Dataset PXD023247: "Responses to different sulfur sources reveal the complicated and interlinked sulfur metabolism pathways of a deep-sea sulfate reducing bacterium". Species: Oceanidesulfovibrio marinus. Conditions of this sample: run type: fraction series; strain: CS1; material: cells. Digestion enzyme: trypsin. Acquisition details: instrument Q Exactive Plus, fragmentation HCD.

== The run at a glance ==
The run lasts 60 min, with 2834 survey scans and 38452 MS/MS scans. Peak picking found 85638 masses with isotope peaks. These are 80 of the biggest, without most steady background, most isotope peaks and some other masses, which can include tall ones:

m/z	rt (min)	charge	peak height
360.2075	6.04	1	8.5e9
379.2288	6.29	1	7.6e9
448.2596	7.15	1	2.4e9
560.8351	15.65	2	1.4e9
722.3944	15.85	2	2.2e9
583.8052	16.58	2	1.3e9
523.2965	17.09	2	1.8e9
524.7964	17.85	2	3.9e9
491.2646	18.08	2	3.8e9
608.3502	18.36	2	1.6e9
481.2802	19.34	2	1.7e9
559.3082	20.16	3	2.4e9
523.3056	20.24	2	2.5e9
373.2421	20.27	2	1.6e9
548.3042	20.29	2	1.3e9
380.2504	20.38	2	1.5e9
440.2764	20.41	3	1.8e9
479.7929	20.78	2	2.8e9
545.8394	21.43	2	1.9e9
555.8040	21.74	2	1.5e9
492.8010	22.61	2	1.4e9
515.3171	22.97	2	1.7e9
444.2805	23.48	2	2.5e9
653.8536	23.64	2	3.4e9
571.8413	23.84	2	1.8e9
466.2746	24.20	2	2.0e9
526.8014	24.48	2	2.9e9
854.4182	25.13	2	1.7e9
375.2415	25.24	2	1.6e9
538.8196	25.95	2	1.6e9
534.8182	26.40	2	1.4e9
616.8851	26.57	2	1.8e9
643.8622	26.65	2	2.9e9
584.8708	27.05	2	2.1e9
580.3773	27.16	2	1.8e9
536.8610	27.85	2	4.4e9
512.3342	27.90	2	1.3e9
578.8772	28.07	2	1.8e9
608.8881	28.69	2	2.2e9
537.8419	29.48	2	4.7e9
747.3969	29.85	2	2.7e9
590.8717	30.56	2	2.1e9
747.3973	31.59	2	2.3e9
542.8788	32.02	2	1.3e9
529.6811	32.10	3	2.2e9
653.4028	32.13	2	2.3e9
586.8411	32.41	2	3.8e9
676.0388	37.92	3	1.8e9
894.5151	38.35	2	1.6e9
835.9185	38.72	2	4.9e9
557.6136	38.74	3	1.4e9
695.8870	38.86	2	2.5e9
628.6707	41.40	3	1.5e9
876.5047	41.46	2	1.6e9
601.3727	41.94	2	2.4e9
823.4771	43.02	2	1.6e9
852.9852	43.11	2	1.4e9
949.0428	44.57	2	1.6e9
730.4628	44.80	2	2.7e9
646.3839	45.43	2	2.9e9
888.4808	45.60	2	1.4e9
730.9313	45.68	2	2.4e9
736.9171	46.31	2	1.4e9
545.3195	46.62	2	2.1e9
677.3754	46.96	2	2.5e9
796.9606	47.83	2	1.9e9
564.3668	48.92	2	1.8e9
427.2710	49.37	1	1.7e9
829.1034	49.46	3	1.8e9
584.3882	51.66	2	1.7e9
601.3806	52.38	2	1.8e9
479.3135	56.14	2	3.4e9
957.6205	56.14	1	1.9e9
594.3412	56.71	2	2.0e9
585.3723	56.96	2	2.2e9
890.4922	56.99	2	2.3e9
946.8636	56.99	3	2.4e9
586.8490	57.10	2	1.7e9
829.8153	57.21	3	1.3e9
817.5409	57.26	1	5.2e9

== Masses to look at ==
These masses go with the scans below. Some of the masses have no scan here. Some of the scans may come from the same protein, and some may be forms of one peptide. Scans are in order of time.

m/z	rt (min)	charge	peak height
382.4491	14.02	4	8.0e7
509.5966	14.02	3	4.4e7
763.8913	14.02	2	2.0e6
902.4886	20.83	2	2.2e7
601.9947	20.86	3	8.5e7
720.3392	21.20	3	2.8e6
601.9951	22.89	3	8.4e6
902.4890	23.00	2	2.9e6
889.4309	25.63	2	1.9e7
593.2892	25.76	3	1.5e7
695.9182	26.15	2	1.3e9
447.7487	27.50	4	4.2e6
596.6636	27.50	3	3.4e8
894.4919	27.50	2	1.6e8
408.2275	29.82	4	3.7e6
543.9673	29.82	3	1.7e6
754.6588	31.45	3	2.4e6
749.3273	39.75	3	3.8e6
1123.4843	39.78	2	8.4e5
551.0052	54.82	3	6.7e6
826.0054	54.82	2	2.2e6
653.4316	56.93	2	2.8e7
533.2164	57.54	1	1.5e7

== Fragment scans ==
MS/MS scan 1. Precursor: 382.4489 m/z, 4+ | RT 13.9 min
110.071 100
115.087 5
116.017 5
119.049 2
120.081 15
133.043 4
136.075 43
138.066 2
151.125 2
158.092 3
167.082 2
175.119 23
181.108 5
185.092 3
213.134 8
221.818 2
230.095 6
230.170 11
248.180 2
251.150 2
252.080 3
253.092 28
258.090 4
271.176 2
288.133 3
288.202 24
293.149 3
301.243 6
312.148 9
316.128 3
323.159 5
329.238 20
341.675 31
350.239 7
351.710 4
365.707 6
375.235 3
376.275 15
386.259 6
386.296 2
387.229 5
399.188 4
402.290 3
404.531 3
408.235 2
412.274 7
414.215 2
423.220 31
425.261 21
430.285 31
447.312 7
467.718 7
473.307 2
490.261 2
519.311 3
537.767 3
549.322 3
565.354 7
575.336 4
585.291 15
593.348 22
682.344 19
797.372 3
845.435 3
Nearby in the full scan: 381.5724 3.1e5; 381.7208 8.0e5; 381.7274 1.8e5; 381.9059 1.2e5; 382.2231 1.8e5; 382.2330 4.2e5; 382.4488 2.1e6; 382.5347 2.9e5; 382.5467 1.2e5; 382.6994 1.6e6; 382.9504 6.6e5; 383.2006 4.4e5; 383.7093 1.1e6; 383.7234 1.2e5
Ions assigned:
175.119: y1 +R
288.202: y2 +L
425.261: y3 +H
213.134: y3++
585.291: y4 +C[+57.0215]
293.149: y4++
682.344: y5 +P
341.675: y5++
797.372: y6 +D
399.188: y6++
467.718: y7++ +H
312.148: y7+++
329.238: b1 +[+229.1629]-V
430.285: b2 +T
593.348: b3 +Y
365.707: b4++ +H
845.435: b5 +D
423.220: b5++
158.092: y1-NH3
271.176: y2-NH3
408.235: y3-NH3
412.274: b2-H2O
575.336: b3-H2O
414.215: b5-H2O++
301.243: a1
402.290: a2
565.354: a3
230.095: int. PC[+57.0215]-CO
251.150: int. HL
253.092: int. HD
258.090: int. PC[+57.0215]
110.071: H immonium
133.043: C(cam) immonium
136.075: Y immonium
230.170: tag ion
Plausible peptides:
#1 [+229.1629]-VTYHDPC[+57.0215]HLR, 0.99

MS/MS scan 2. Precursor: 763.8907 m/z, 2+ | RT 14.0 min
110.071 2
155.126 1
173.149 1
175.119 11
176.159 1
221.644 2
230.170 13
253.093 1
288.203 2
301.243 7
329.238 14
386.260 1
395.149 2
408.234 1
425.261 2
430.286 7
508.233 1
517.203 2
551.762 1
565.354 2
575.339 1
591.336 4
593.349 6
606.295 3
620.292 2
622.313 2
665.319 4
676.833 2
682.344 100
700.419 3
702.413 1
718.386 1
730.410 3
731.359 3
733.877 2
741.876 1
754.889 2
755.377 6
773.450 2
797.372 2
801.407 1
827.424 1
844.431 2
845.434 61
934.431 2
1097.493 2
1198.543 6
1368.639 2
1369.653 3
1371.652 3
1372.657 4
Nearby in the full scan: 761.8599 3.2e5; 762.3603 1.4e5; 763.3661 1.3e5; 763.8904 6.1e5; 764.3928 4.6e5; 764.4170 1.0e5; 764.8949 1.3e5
The same neutral mass as scan 1, at another charge and at about the same time. Recurring here: scan 1's b2, b3, b5, y1, y2, y3, y5 and y6.
Ions assigned:
175.119: y1 +R
288.203: y2 +L
425.261: y3 +H
682.344: y5 +PC[+57.0215]
797.372: y6 +D
934.431: y7 +H
1097.493: y8 +Y
1198.543: y9 +T
329.238: b1 +[+229.1629]-V
430.286: b2 +T
593.349: b3 +Y
730.410: b4 +H
845.434: b5 +D
551.762: b7++ +PC[+57.0215]
620.292: b8++ +H
676.833: b9++ +L
408.234: y3-NH3
665.319: y5-NH3
575.339: b3-H2O
827.424: b5-H2O
301.243: a1
565.354: a3
702.413: a4
754.889: precursor-H2O++
755.377: precursor-NH3++
253.093: int. HD
395.149: int. PC[+57.0215]H
508.233: int. PC[+57.0215]HL
517.203: int. TYHD
110.071: H immonium
230.170: tag ion
Plausible peptides:
#1 [+229.1629]-VTYHDPC[+57.0215]HLR, 0.99

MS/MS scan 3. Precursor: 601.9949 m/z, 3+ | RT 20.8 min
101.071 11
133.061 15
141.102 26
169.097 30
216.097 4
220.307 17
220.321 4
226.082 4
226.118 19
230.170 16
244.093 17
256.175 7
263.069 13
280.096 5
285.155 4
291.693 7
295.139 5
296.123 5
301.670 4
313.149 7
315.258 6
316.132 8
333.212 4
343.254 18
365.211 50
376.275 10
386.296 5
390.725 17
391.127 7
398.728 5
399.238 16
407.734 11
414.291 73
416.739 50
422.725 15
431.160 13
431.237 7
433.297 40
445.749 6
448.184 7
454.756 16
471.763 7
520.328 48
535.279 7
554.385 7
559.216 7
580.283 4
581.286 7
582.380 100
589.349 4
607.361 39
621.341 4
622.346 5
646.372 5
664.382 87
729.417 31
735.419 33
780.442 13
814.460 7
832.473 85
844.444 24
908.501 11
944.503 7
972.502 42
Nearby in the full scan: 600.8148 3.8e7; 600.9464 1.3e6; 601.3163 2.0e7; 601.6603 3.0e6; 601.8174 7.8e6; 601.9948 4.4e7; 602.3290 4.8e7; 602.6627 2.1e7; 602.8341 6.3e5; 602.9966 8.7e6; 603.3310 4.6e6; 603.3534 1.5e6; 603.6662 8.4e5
Ions assigned:
376.275: y1 +K[+229.1629]
433.297: y2 +G
520.328: y3 +S
607.361: y4 +S
664.382: y5 +G
735.419: y6 +A
832.473: y7 +P
416.739: y7++
343.254: b1 +[+229.1629]-I
414.291: b2 +A
582.380: b4 +PA
729.417: b5 +M[+15.9949]
844.444: b6 +D
972.502: b7 +Q
589.349: y4-H2O
646.372: y5-H2O
814.460: y7-H2O
407.734: y7-H2O++
471.763: y8-H2O++
780.442: b6-CH4SO
908.501: b7-CH4SO
315.258: a1
386.296: a2
554.385: a4
944.503: a7
141.102: int. AP-CO
169.097: int. AP
216.097: int. AGS
226.118: int. QP
244.093: int. DQ
263.069: int. M[+15.9949]D
313.149: int. PAGS
316.132: int. PAM[+15.9949]
391.127: int. M[+15.9949]DQ
431.160: int. PAM[+15.9949]D
559.216: int. PAM[+15.9949]DQ
101.071: Q immonium
230.170: tag ion
Plausible peptides:
#1 [+229.1629]-IAPAM[+15.9949]DQPAGSSGK[+229.1629], 0.99

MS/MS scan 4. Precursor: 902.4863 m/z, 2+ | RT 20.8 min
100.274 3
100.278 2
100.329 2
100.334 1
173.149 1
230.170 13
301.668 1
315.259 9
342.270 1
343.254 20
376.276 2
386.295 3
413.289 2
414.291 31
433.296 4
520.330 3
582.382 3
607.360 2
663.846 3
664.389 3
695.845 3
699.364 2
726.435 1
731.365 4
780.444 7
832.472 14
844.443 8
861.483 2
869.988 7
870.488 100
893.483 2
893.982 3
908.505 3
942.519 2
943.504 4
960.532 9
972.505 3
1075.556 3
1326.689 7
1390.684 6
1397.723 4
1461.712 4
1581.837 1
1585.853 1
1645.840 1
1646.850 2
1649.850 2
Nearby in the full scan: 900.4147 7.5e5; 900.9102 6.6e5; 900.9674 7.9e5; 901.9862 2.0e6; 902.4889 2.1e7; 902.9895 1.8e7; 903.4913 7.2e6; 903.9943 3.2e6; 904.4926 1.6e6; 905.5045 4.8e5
The same neutral mass as scan 3, in a different charge state and at about the same time. Shared peaks include scan 3's b6, b7, y1, y2, y3, y4, y5 and y7.
Ions assigned:
376.276: y1 +K[+229.1629]
433.296: y2 +G
520.330: y3 +S
607.360: y4 +S
664.389: y5 +G
832.472: y7 +PA
960.532: y8 +Q
1075.556: y9 +D
1390.684: y12 +PAM[+15.9949]
695.845: y12++
1461.712: y13 +A
731.365: y13++
343.254: b1 +[+229.1629]-I
414.291: b2 +A
582.382: b4 +PA
844.443: b6 +M[+15.9949]D
972.505: b7 +Q
942.519: y8-H2O
943.504: y8-NH3
1326.689: y12-CH4SO
663.846: y12-CH4SO++
1397.723: y13-CH4SO
699.364: y13-CH4SO++
780.444: b6-CH4SO
908.505: b7-CH4SO
315.259: a1
386.295: a2
870.488: precursor-CH4SO++
893.483: precursor-H2O++
893.982: precursor-NH3++
230.170: tag ion
Plausible peptides:
#1 [+229.1629]-IAPAM[+15.9949]DQPAGSSGK[+229.1629], 0.99

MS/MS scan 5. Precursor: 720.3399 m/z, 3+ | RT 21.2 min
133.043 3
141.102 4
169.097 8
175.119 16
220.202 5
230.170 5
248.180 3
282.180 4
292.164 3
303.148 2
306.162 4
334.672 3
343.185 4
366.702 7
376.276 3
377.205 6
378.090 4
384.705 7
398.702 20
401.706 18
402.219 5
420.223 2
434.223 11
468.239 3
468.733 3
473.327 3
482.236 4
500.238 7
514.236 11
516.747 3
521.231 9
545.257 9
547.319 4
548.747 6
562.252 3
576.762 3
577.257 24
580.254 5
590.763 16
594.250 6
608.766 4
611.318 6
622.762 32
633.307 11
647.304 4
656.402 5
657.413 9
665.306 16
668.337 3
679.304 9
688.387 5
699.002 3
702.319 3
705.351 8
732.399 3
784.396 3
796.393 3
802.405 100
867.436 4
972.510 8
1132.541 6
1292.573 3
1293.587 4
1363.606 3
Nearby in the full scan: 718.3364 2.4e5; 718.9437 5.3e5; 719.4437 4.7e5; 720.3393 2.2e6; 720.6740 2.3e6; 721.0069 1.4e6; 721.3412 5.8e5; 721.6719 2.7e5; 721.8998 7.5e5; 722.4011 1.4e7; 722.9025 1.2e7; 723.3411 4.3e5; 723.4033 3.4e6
Ions assigned:
175.119: y1 +R
521.231: y5
705.351: y7 +AL
802.405: y8 +P
401.706: y8++
972.510: y10 +GI
1132.541: y11 +C[+57.0215]
1292.573: y12 +C[+57.0215]
1363.606: y13 +A
377.205: b1 +[+229.1629]-M[+15.9949]
611.318: b3 +PH
306.162: b3++
668.337: b4 +G
334.672: b4++
796.393: b5 +Q
398.702: b5++
867.436: b6 +A
434.223: b6++
514.236: b7++ +C[+57.0215]
594.250: b8++ +C[+57.0215]
622.762: b9++ +G
679.304: b10++ +I
784.396: y8-H2O
547.319: b3-CH4SO
732.399: b5-CH4SO
699.002: precursor-CH4SO+++
141.102: int. PA-CO
169.097: int. PA
282.180: int. IPA
378.090: int. C[+57.0215]C[+57.0215]G
133.043: C(cam) immonium
230.170: tag ion
Plausible peptides:
#1 [+229.1629]-M[+15.9949]PHGQAC[+57.0215]C[+57.0215]GIPALSSGDR, 0.99

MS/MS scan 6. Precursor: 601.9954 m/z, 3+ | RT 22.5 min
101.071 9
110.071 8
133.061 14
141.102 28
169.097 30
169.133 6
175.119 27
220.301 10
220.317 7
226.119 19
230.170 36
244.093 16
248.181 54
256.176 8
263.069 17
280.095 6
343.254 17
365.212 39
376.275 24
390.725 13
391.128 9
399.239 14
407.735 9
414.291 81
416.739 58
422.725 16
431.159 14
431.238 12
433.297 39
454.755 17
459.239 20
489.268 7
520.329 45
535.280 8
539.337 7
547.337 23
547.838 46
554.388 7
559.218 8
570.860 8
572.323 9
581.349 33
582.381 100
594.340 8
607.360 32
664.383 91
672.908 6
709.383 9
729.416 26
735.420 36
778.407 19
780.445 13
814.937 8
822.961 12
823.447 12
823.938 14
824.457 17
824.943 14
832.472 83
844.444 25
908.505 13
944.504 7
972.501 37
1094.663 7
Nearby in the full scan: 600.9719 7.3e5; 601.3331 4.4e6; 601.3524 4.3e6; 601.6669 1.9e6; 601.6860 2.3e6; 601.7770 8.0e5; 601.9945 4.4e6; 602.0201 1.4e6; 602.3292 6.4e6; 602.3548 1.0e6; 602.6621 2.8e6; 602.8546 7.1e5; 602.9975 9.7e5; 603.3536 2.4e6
Same precursor as scan 3, but 2 min later. Recurring here: scan 3's y1, y2, y3, y4, y5, y6, y7 and y7++.
Ions assigned:
376.275: y1 +K[+229.1629]
433.297: y2 +G
520.329: y3 +S
607.360: y4 +S
664.383: y5 +G
735.420: y6 +A
832.472: y7 +P
416.739: y7++
343.254: b1 +[+229.1629]-I
414.291: b2 +A
582.381: b4 +PA
729.416: b5 +M[+15.9949]
844.444: b6 +D
972.501: b7 +Q
407.735: y7-H2O++
780.445: b6-CH4SO
908.505: b7-CH4SO
554.388: a4
944.504: a7
141.102: int. AP-CO
169.097: int. AP
226.119: int. QP
244.093: int. DQ
263.069: int. M[+15.9949]D
391.128: int. M[+15.9949]DQ
431.159: int. PAM[+15.9949]D
559.218: int. PAM[+15.9949]DQ
101.071: Q immonium
230.170: tag ion
Plausible peptides:
#1 [+229.1629]-IAPAM[+15.9949]DQPAGSSGK[+229.1629], 0.99

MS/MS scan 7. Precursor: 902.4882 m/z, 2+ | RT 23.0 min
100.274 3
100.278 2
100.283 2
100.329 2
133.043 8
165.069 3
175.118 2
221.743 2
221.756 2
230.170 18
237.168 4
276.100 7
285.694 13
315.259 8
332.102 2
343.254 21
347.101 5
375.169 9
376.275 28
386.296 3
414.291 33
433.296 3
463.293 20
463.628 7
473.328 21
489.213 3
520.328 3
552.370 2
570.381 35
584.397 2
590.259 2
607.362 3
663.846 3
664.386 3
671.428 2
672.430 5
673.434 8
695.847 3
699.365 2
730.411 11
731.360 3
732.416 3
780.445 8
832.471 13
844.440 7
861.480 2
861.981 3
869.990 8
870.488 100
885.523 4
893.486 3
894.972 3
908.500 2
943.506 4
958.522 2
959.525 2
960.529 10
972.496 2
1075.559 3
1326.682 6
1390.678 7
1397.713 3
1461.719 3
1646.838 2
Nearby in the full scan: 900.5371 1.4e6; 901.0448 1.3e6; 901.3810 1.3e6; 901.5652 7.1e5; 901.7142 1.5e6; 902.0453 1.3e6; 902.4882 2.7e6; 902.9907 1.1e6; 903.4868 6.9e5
Same neutral mass as scan 3, in a different charge state, but 2 min later. The peaks in common include that scan's b6, b7, y1, y2, y3, y4, y5 and y7.
Ions assigned:
376.275: y1 +K[+229.1629]
433.296: y2 +G
520.328: y3 +S
607.362: y4 +S
664.386: y5 +G
832.471: y7 +PA
960.529: y8 +Q
1075.559: y9 +D
1390.678: y12 +PAM[+15.9949]
695.847: y12++
1461.719: y13 +A
731.360: y13++
343.254: b1 +[+229.1629]-I
414.291: b2 +A
844.440: b6
972.496: b7 +Q
943.506: y8-NH3
1326.682: y12-CH4SO
663.846: y12-CH4SO++
1397.713: y13-CH4SO
699.365: y13-CH4SO++
780.445: b6-CH4SO
908.500: b7-CH4SO
315.259: a1
386.296: a2
870.488: precursor-CH4SO++
893.486: precursor-H2O++
230.170: tag ion
Plausible peptides:
#1 [+229.1629]-IAPAM[+15.9949]DQPAGSSGK[+229.1629], 0.99

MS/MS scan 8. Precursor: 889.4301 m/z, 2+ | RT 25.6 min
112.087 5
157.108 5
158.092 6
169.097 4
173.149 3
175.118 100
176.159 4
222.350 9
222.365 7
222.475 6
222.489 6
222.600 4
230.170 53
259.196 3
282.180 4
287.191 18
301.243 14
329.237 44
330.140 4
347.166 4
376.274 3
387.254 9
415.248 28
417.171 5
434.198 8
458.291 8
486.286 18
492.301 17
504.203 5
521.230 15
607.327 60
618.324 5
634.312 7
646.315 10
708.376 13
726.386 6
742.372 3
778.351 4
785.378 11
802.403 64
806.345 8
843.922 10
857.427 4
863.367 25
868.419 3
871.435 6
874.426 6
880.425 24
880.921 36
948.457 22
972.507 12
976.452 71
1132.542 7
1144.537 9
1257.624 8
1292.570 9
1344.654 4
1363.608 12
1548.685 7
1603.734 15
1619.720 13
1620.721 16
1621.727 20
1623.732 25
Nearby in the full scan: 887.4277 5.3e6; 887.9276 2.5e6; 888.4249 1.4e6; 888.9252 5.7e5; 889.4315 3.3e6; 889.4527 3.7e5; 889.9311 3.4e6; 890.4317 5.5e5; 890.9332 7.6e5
Relative to scan 5, the neutral mass is about 381.15 Da lighter. Shared peaks include that scan's y1, y5, y8, y10, y11, y12 and y13. Shifted by that mass: that scan's b4 to 287.191 (b1 here), b5 to 415.248 (b2 here), b6 to 486.286 (b3 here).
Ions assigned:
175.118: y1 +R
347.166: y3 +GD
434.198: y4 +S
521.230: y5 +S
634.312: y6 +L
802.403: y8 +PA
972.507: y10 +GI
1132.542: y11 +C[+57.0215]
1292.570: y12 +C[+57.0215]
1363.608: y13 +A
287.191: b1 +[+229.1629]-G
415.248: b2 +Q
486.286: b3 +A
646.315: b4 +C[+57.0215]
806.345: b5 +C[+57.0215]
863.367: b6 +G
976.452: b7 +I
1144.537: b9 +PA
1257.624: b10 +L
1344.654: b11 +S
1603.734: b14 +SGD
157.108: y1-H2O
158.092: y1-NH3
330.140: y3-NH3
417.171: y4-NH3
504.203: y5-NH3
785.378: y8-NH3
259.196: a1
387.254: a2
458.291: a3
618.324: a4
778.351: a5
948.457: a7
880.425: precursor-H2O++
880.921: precursor-NH3++
169.097: int. PA
282.180: int. IPA
112.087: R-NH3 immonium
230.170: tag ion
Plausible peptides:
#1 [+229.1629]-GQAC[+57.0215]C[+57.0215]GIPALSSGDR, 0.99

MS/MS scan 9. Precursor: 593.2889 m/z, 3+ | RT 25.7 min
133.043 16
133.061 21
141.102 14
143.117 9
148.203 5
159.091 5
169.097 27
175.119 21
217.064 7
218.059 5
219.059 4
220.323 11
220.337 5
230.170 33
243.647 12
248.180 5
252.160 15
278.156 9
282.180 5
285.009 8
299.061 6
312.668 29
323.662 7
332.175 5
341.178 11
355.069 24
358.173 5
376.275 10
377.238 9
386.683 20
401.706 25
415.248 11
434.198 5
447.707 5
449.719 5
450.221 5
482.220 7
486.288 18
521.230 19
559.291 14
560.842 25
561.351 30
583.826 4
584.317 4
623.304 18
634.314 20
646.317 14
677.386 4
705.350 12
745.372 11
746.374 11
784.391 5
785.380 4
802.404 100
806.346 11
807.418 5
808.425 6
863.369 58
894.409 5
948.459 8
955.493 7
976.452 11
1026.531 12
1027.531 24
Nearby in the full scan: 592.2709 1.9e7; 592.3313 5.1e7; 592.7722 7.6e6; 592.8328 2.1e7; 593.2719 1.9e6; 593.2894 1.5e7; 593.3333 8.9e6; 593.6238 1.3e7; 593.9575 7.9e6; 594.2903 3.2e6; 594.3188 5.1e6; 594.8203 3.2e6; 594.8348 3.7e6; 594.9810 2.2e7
Same neutral mass as scan 8, in a different charge state and at about the same time. Recurring here: that scan's b5, b6, b7, y1, y4, y5, y6 and y8.
Ions assigned:
175.119: y1 +R
434.198: y4 +SGD
521.230: y5 +S
634.314: y6 +L
705.350: y7 +A
802.404: y8 +P
401.706: y8++
415.248: b2 +[+229.1629]-GQ
486.288: b3 +A
646.317: b4 +C[+57.0215]
806.346: b5 +C[+57.0215]
863.369: b6 +G
976.452: b7 +I
784.391: y8-H2O
785.380: y8-NH3
948.459: a7
282.180: int. IPA
133.043: C(cam) immonium
230.170: tag ion
Plausible peptides:
#1 [+229.1629]-GQAC[+57.0215]C[+57.0215]GIPALSSGDR, 0.99

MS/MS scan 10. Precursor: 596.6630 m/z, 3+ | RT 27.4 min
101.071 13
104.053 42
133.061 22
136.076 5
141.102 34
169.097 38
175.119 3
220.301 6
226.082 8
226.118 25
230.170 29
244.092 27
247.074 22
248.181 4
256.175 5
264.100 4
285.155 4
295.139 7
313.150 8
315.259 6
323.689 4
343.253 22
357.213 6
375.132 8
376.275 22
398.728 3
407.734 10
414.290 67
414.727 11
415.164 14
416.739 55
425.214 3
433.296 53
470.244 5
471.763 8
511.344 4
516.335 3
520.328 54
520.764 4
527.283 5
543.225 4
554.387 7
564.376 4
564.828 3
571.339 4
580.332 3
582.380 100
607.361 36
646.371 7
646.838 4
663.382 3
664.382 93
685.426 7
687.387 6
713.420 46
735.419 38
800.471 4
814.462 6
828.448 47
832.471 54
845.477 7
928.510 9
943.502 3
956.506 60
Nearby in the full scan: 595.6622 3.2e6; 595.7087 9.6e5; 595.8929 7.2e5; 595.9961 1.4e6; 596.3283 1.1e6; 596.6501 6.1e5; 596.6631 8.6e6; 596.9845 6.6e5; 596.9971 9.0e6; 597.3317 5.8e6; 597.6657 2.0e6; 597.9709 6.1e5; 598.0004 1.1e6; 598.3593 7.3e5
Compared with scan 4, the neutral mass is about 15.99 Da lighter. Shared peaks include scan 4's b2, b4, y1, y2, y3, y4, y5 and y7. Moved by the same mass: that scan's b6 to 828.448, b7 to 956.506.
Ions assigned:
376.275: y1 +K[+229.1629]
433.296: y2 +G
520.328: y3 +S
607.361: y4 +S
664.382: y5 +G
735.419: y6 +A
832.471: y7 +P
416.739: y7++
343.253: b1 +[+229.1629]-I
414.290: b2 +A
511.344: b3 +P
582.380: b4 +A
713.420: b5 +M
828.448: b6 +D
956.506: b7 +Q
646.371: y5-H2O
323.689: y5-H2O++
814.462: y7-H2O
407.734: y7-H2O++
943.502: y8-NH3
471.763: y8-H2O++
315.259: a1
554.387: a4
685.426: a5
928.510: a7
141.102: int. AP-CO
169.097: int. AP
226.118: int. QP
244.092: int. DQ
247.074: int. MD
313.150: int. PAGS
375.132: int. MDQ
415.164: int. PAMD
543.225: int. PAMDQ
101.071: Q immonium
104.053: M immonium
230.170: tag ion
Plausible peptides:
#1 [+229.1629]-IAPAMDQPAGSSGK[+229.1629], 0.99

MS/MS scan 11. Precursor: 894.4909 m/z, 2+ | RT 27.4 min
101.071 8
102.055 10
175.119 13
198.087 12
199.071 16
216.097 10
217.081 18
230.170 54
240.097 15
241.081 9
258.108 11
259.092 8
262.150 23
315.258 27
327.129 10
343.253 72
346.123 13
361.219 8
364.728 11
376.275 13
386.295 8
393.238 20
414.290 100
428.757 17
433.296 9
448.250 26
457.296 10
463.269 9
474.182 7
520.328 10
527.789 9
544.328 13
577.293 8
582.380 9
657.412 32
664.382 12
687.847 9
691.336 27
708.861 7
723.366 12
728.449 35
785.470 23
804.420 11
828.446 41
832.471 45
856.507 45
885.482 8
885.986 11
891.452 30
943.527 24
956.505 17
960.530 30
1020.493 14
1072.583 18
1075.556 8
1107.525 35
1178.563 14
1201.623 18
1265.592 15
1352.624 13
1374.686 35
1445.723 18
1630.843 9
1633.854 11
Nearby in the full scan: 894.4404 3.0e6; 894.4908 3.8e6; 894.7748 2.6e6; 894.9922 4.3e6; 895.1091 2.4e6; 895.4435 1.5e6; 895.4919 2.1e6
Same neutral mass as scan 10, at another charge and at about the same time. Recurring here: that scan's b4, b6, b7, y1, y2, y3, y5 and y7.
Ions assigned:
376.275: y1 +K[+229.1629]
433.296: y2 +G
520.328: y3 +S
664.382: y5 +GS
832.471: y7 +PA
960.530: y8 +Q
1075.556: y9 +D
1374.686: y12 +PAM
687.847: y12++
1445.723: y13 +A
723.366: y13++
343.253: b1 +[+229.1629]-I
414.290: b2 +A
582.380: b4 +PA
828.446: b6 +MD
956.505: b7 +Q
315.258: a1
386.295: a2
885.482: precursor-H2O++
198.087: int. AGS-H2O
216.097: int. AGS
101.071: Q immonium
230.170: tag ion
885.986: precursor-H2O++ M+1
Plausible peptides:
#1 [+229.1629]-IAPAMDQPAGSSGK[+229.1629], 0.99

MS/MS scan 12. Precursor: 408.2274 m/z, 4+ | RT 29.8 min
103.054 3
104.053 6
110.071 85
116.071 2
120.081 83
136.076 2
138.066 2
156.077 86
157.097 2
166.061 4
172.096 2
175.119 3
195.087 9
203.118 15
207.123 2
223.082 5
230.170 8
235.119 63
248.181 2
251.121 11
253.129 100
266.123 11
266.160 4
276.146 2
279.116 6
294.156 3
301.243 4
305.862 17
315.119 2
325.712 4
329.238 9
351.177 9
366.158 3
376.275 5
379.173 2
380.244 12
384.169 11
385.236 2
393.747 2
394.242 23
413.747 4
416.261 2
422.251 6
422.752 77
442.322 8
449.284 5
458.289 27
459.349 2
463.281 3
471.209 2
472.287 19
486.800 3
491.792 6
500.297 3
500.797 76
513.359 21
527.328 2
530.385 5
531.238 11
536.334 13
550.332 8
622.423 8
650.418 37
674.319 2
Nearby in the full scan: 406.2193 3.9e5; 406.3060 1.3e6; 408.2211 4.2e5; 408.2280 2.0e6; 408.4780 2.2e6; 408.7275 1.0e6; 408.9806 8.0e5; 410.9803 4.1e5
Ions assigned:
156.077: y1 +H
253.129: y2 +P
384.169: y3 +M
531.238: y4 +F
266.123: y4++
329.238: b1 +[+229.1629]-V
442.322: b2 +L
513.359: b3 +A
650.418: b4 +H
325.712: b4++
394.242: b5++ +H
422.752: b6++ +G
472.287: b7++ +V
500.797: b8++ +G
550.332: b9++ +V
138.066: y1-H2O
235.119: y2-H2O
366.158: y3-H2O
385.236: b5-H2O++
413.747: b6-H2O++
463.281: b7-H2O++
491.792: b8-H2O++
301.243: a1
622.423: a4
157.097: int. GV
195.087: int. HG
251.121: int. FM-CO
279.116: int. FM
294.156: int. HGV
351.177: int. HGVG
104.053: M immonium
110.071: H immonium
120.081: F immonium
230.170: tag ion
Plausible peptides:
#1 [+229.1629]-VLAHHGVGVFMPH, 0.99

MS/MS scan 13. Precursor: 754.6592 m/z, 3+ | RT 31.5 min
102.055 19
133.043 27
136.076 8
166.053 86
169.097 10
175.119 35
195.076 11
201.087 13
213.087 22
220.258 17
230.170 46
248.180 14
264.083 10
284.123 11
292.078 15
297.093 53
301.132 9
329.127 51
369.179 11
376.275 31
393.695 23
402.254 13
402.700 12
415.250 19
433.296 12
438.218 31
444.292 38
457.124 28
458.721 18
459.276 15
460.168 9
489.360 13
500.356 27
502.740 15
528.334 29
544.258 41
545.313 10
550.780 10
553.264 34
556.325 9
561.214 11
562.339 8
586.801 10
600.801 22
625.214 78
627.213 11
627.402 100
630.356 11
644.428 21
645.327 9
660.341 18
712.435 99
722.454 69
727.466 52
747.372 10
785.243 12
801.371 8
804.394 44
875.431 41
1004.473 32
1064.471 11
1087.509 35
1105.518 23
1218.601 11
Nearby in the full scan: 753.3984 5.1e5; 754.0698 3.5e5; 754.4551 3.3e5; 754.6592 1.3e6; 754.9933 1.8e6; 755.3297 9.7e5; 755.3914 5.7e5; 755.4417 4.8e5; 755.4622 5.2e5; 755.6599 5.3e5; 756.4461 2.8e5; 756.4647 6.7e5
Ions assigned:
166.053: y1 +M[+15.9949]
297.093: y2 +M
457.124: y3 +C[+57.0215]
625.214: y5 +PA
785.243: y6 +C[+57.0215]
545.313: b3 +[+229.1629]-SVE
660.341: b4 +D
747.372: b5 +S
804.394: b6 +G
875.431: b7 +A
1004.473: b8 +E
1105.518: b9 +T
1218.601: b10 +L
561.214: y5-CH4SO
1087.509: b9-H2O
329.127: int. C[+57.0215]PA
460.168: int. PAC[+57.0215]M
102.055: E immonium
133.043: C(cam) immonium
230.170: tag ion
Plausible peptides:
#1 [+229.1629]-SVEDSGAETLATSC[+57.0215]PAC[+57.0215]MM[+15.9949], 0.98

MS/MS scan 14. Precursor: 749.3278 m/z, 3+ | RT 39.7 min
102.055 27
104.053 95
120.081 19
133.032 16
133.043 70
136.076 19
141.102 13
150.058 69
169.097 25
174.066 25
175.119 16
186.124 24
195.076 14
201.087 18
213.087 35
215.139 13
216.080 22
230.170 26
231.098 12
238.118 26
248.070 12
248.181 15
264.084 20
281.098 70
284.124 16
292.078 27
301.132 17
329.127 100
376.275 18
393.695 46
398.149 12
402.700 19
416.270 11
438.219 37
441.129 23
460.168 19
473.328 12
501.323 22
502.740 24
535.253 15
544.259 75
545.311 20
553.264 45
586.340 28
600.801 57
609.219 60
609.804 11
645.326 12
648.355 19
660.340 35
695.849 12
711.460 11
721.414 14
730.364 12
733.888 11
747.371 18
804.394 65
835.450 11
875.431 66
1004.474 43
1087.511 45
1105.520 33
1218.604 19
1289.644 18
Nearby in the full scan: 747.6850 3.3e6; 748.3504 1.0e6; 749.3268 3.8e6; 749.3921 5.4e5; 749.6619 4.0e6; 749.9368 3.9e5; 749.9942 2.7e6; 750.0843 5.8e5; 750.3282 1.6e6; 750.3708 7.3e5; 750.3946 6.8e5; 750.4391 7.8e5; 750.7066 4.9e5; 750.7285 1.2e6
Against scan 13, the neutral mass is about 15.99 Da lighter. Recurring here: that scan's b3, b4, b5, b6, b7, b8, b9 and b10. Moved by the same mass: scan 13's y1 to 150.058, y2 to 281.098, y3 to 441.129, y5 to 609.219.
Ions assigned:
150.058: y1 +M
281.098: y2 +M
441.129: y3 +C[+57.0215]
609.219: y5 +PA
416.270: b2 +[+229.1629]-SV
545.311: b3 +E
660.340: b4 +D
747.371: b5 +S
804.394: b6 +G
875.431: b7 +A
1004.474: b8 +E
1105.520: b9 +T
1218.604: b10 +L
1289.644: b11 +A
1087.511: b9-H2O
329.127: int. C[+57.0215]PA
460.168: int. PAC[+57.0215]M
102.055: E immonium
104.053: M immonium
133.043: C(cam) immonium
230.170: tag ion
Plausible peptides:
#1 [+229.1629]-SVEDSGAETLATSC[+57.0215]PAC[+57.0215]MM, 0.99

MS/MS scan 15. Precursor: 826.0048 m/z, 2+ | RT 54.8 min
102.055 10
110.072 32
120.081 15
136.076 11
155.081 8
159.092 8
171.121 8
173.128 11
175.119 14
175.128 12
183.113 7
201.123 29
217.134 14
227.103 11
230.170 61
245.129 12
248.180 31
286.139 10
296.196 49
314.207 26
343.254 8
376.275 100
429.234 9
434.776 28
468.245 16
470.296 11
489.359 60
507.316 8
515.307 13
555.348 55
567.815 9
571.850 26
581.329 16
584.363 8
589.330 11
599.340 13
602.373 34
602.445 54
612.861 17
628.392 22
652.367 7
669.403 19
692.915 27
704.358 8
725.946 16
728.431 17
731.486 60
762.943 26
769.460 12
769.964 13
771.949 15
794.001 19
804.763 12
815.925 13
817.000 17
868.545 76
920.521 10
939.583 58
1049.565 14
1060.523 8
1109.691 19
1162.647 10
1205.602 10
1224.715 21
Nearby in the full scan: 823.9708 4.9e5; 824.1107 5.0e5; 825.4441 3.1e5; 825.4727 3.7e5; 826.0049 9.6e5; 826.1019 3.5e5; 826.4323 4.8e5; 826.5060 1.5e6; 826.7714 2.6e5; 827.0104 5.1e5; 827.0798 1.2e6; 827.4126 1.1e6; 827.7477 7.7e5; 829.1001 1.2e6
Ions assigned:
376.275: y1 +K[+229.1629]
489.359: y2 +L
602.445: y3 +I
731.486: y4 +E
868.545: y5 +H
939.583: y6 +A
470.296: y6++
1109.691: y8 +GL
555.348: y8++
1224.715: y9 +D
612.861: y9++
669.403: y10++ +L
725.946: y11++ +L
769.460: y12++ +S
201.123: b2 +IS
314.207: b3 +L
599.340: b6 +LDG
920.521: b9 +LAH
1049.565: b10 +E
1162.647: b11 +I
183.113: b2-H2O
296.196: b3-H2O
581.329: b6-H2O
173.128: a2
817.000: precursor-H2O++
286.139: int. LDG
429.234: int. SLLD
102.055: E immonium
110.072: H immonium
230.170: tag ion
769.964: y12++ M+1
Plausible peptides:
#1 ISLLDGLAHEILK[+229.1629], 0.99

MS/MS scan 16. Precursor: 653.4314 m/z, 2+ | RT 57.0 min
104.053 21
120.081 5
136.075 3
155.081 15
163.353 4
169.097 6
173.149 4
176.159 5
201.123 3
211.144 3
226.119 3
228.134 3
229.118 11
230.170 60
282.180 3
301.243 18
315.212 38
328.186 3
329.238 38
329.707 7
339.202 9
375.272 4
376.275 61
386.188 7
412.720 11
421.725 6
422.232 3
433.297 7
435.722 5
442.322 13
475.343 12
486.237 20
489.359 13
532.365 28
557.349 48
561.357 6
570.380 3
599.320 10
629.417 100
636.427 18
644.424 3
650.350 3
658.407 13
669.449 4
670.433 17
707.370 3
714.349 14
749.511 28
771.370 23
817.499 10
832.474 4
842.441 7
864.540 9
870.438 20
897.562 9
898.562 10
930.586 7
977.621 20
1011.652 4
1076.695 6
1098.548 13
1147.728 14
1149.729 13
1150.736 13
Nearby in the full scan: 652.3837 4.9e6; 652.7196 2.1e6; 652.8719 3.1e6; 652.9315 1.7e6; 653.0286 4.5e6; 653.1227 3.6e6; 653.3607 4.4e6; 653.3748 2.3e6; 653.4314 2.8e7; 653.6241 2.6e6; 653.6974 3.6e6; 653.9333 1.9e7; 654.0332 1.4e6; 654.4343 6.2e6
Ions assigned:
376.275: y1 +K[+229.1629]
489.359: y2 +L
636.427: y3 +F
749.511: y4 +I
864.540: y5 +D
977.621: y6 +L
329.238: b1 +[+229.1629]-V
442.322: b2 +L
557.349: b3 +D
670.433: b4 +I
817.499: b5 +F
930.586: b6 +L
301.243: a1
644.424: precursor-H2O++
120.081: F immonium
230.170: tag ion
Plausible peptides:
#1 [+229.1629]-VLDIFLK[+229.1629], 0.98

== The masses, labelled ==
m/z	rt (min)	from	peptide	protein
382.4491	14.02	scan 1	[+229.1629]-VTYHDPC[+57.0215]HLR	Glycolate oxidase iron-sulfur subunit (A0A6P1ZFR7)
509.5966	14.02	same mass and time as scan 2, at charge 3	[+229.1629]-VTYHDPC[+57.0215]HLR	Glycolate oxidase iron-sulfur subunit (A0A6P1ZFR7)
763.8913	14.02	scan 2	[+229.1629]-VTYHDPC[+57.0215]HLR	Glycolate oxidase iron-sulfur subunit (A0A6P1ZFR7)
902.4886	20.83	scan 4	[+229.1629]-IAPAM[+15.9949]DQPAGSSGK[+229.1629]	Glycolate oxidase iron-sulfur subunit (A0A6P1ZFR7)
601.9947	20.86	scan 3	[+229.1629]-IAPAM[+15.9949]DQPAGSSGK[+229.1629]	Glycolate oxidase iron-sulfur subunit (A0A6P1ZFR7)
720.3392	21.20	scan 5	[+229.1629]-M[+15.9949]PHGQAC[+57.0215]C[+57.0215]GIPALSSGDR	Glycolate oxidase iron-sulfur subunit (A0A6P1ZFR7)
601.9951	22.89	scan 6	[+229.1629]-IAPAM[+15.9949]DQPAGSSGK[+229.1629]	Glycolate oxidase iron-sulfur subunit (A0A6P1ZFR7)
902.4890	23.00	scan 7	[+229.1629]-IAPAM[+15.9949]DQPAGSSGK[+229.1629]	Glycolate oxidase iron-sulfur subunit (A0A6P1ZFR7)
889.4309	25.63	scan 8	[+229.1629]-GQAC[+57.0215]C[+57.0215]GIPALSSGDR	Glycolate oxidase iron-sulfur subunit (A0A6P1ZFR7)
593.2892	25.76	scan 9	[+229.1629]-GQAC[+57.0215]C[+57.0215]GIPALSSGDR	Glycolate oxidase iron-sulfur subunit (A0A6P1ZFR7)
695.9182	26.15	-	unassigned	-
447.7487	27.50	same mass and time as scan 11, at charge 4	[+229.1629]-IAPAMDQPAGSSGK[+229.1629]	Glycolate oxidase iron-sulfur subunit (A0A6P1ZFR7)
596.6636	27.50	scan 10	[+229.1629]-IAPAMDQPAGSSGK[+229.1629]	Glycolate oxidase iron-sulfur subunit (A0A6P1ZFR7)
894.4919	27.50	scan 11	[+229.1629]-IAPAMDQPAGSSGK[+229.1629]	Glycolate oxidase iron-sulfur subunit (A0A6P1ZFR7)
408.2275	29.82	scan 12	[+229.1629]-VLAHHGVGVFMPH	Glycolate oxidase iron-sulfur subunit (A0A6P1ZFR7)
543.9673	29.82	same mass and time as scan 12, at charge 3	[+229.1629]-VLAHHGVGVFMPH	Glycolate oxidase iron-sulfur subunit (A0A6P1ZFR7)
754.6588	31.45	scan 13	[+229.1629]-SVEDSGAETLATSC[+57.0215]PAC[+57.0215]MM[+15.9949]	Glycolate oxidase iron-sulfur subunit (A0A6P1ZFR7)
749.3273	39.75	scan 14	[+229.1629]-SVEDSGAETLATSC[+57.0215]PAC[+57.0215]MM	Glycolate oxidase iron-sulfur subunit (A0A6P1ZFR7)
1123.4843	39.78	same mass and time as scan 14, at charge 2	[+229.1629]-SVEDSGAETLATSC[+57.0215]PAC[+57.0215]MM	Glycolate oxidase iron-sulfur subunit (A0A6P1ZFR7)
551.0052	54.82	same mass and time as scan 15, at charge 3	ISLLDGLAHEILK[+229.1629]	Glycolate oxidase iron-sulfur subunit (A0A6P1ZFR7)
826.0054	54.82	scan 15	ISLLDGLAHEILK[+229.1629]	Glycolate oxidase iron-sulfur subunit (A0A6P1ZFR7)
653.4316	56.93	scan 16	[+229.1629]-VLDIFLK[+229.1629]	Glycolate oxidase iron-sulfur subunit (A0A6P1ZFR7)
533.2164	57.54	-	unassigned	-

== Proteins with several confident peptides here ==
- Scans 1, 2, 3, 4, 5, 6, 7, 8, 9, 10, 11, 12, 13, 14, 15 and 16: 8 peptides of Glycolate oxidase iron-sulfur subunit (DQK91_10495, A0A6P1ZFR7). These scans cover residues 48-60, 88-94, 173-186, 210-237, 318-327 and 382-400 of its 427 residues.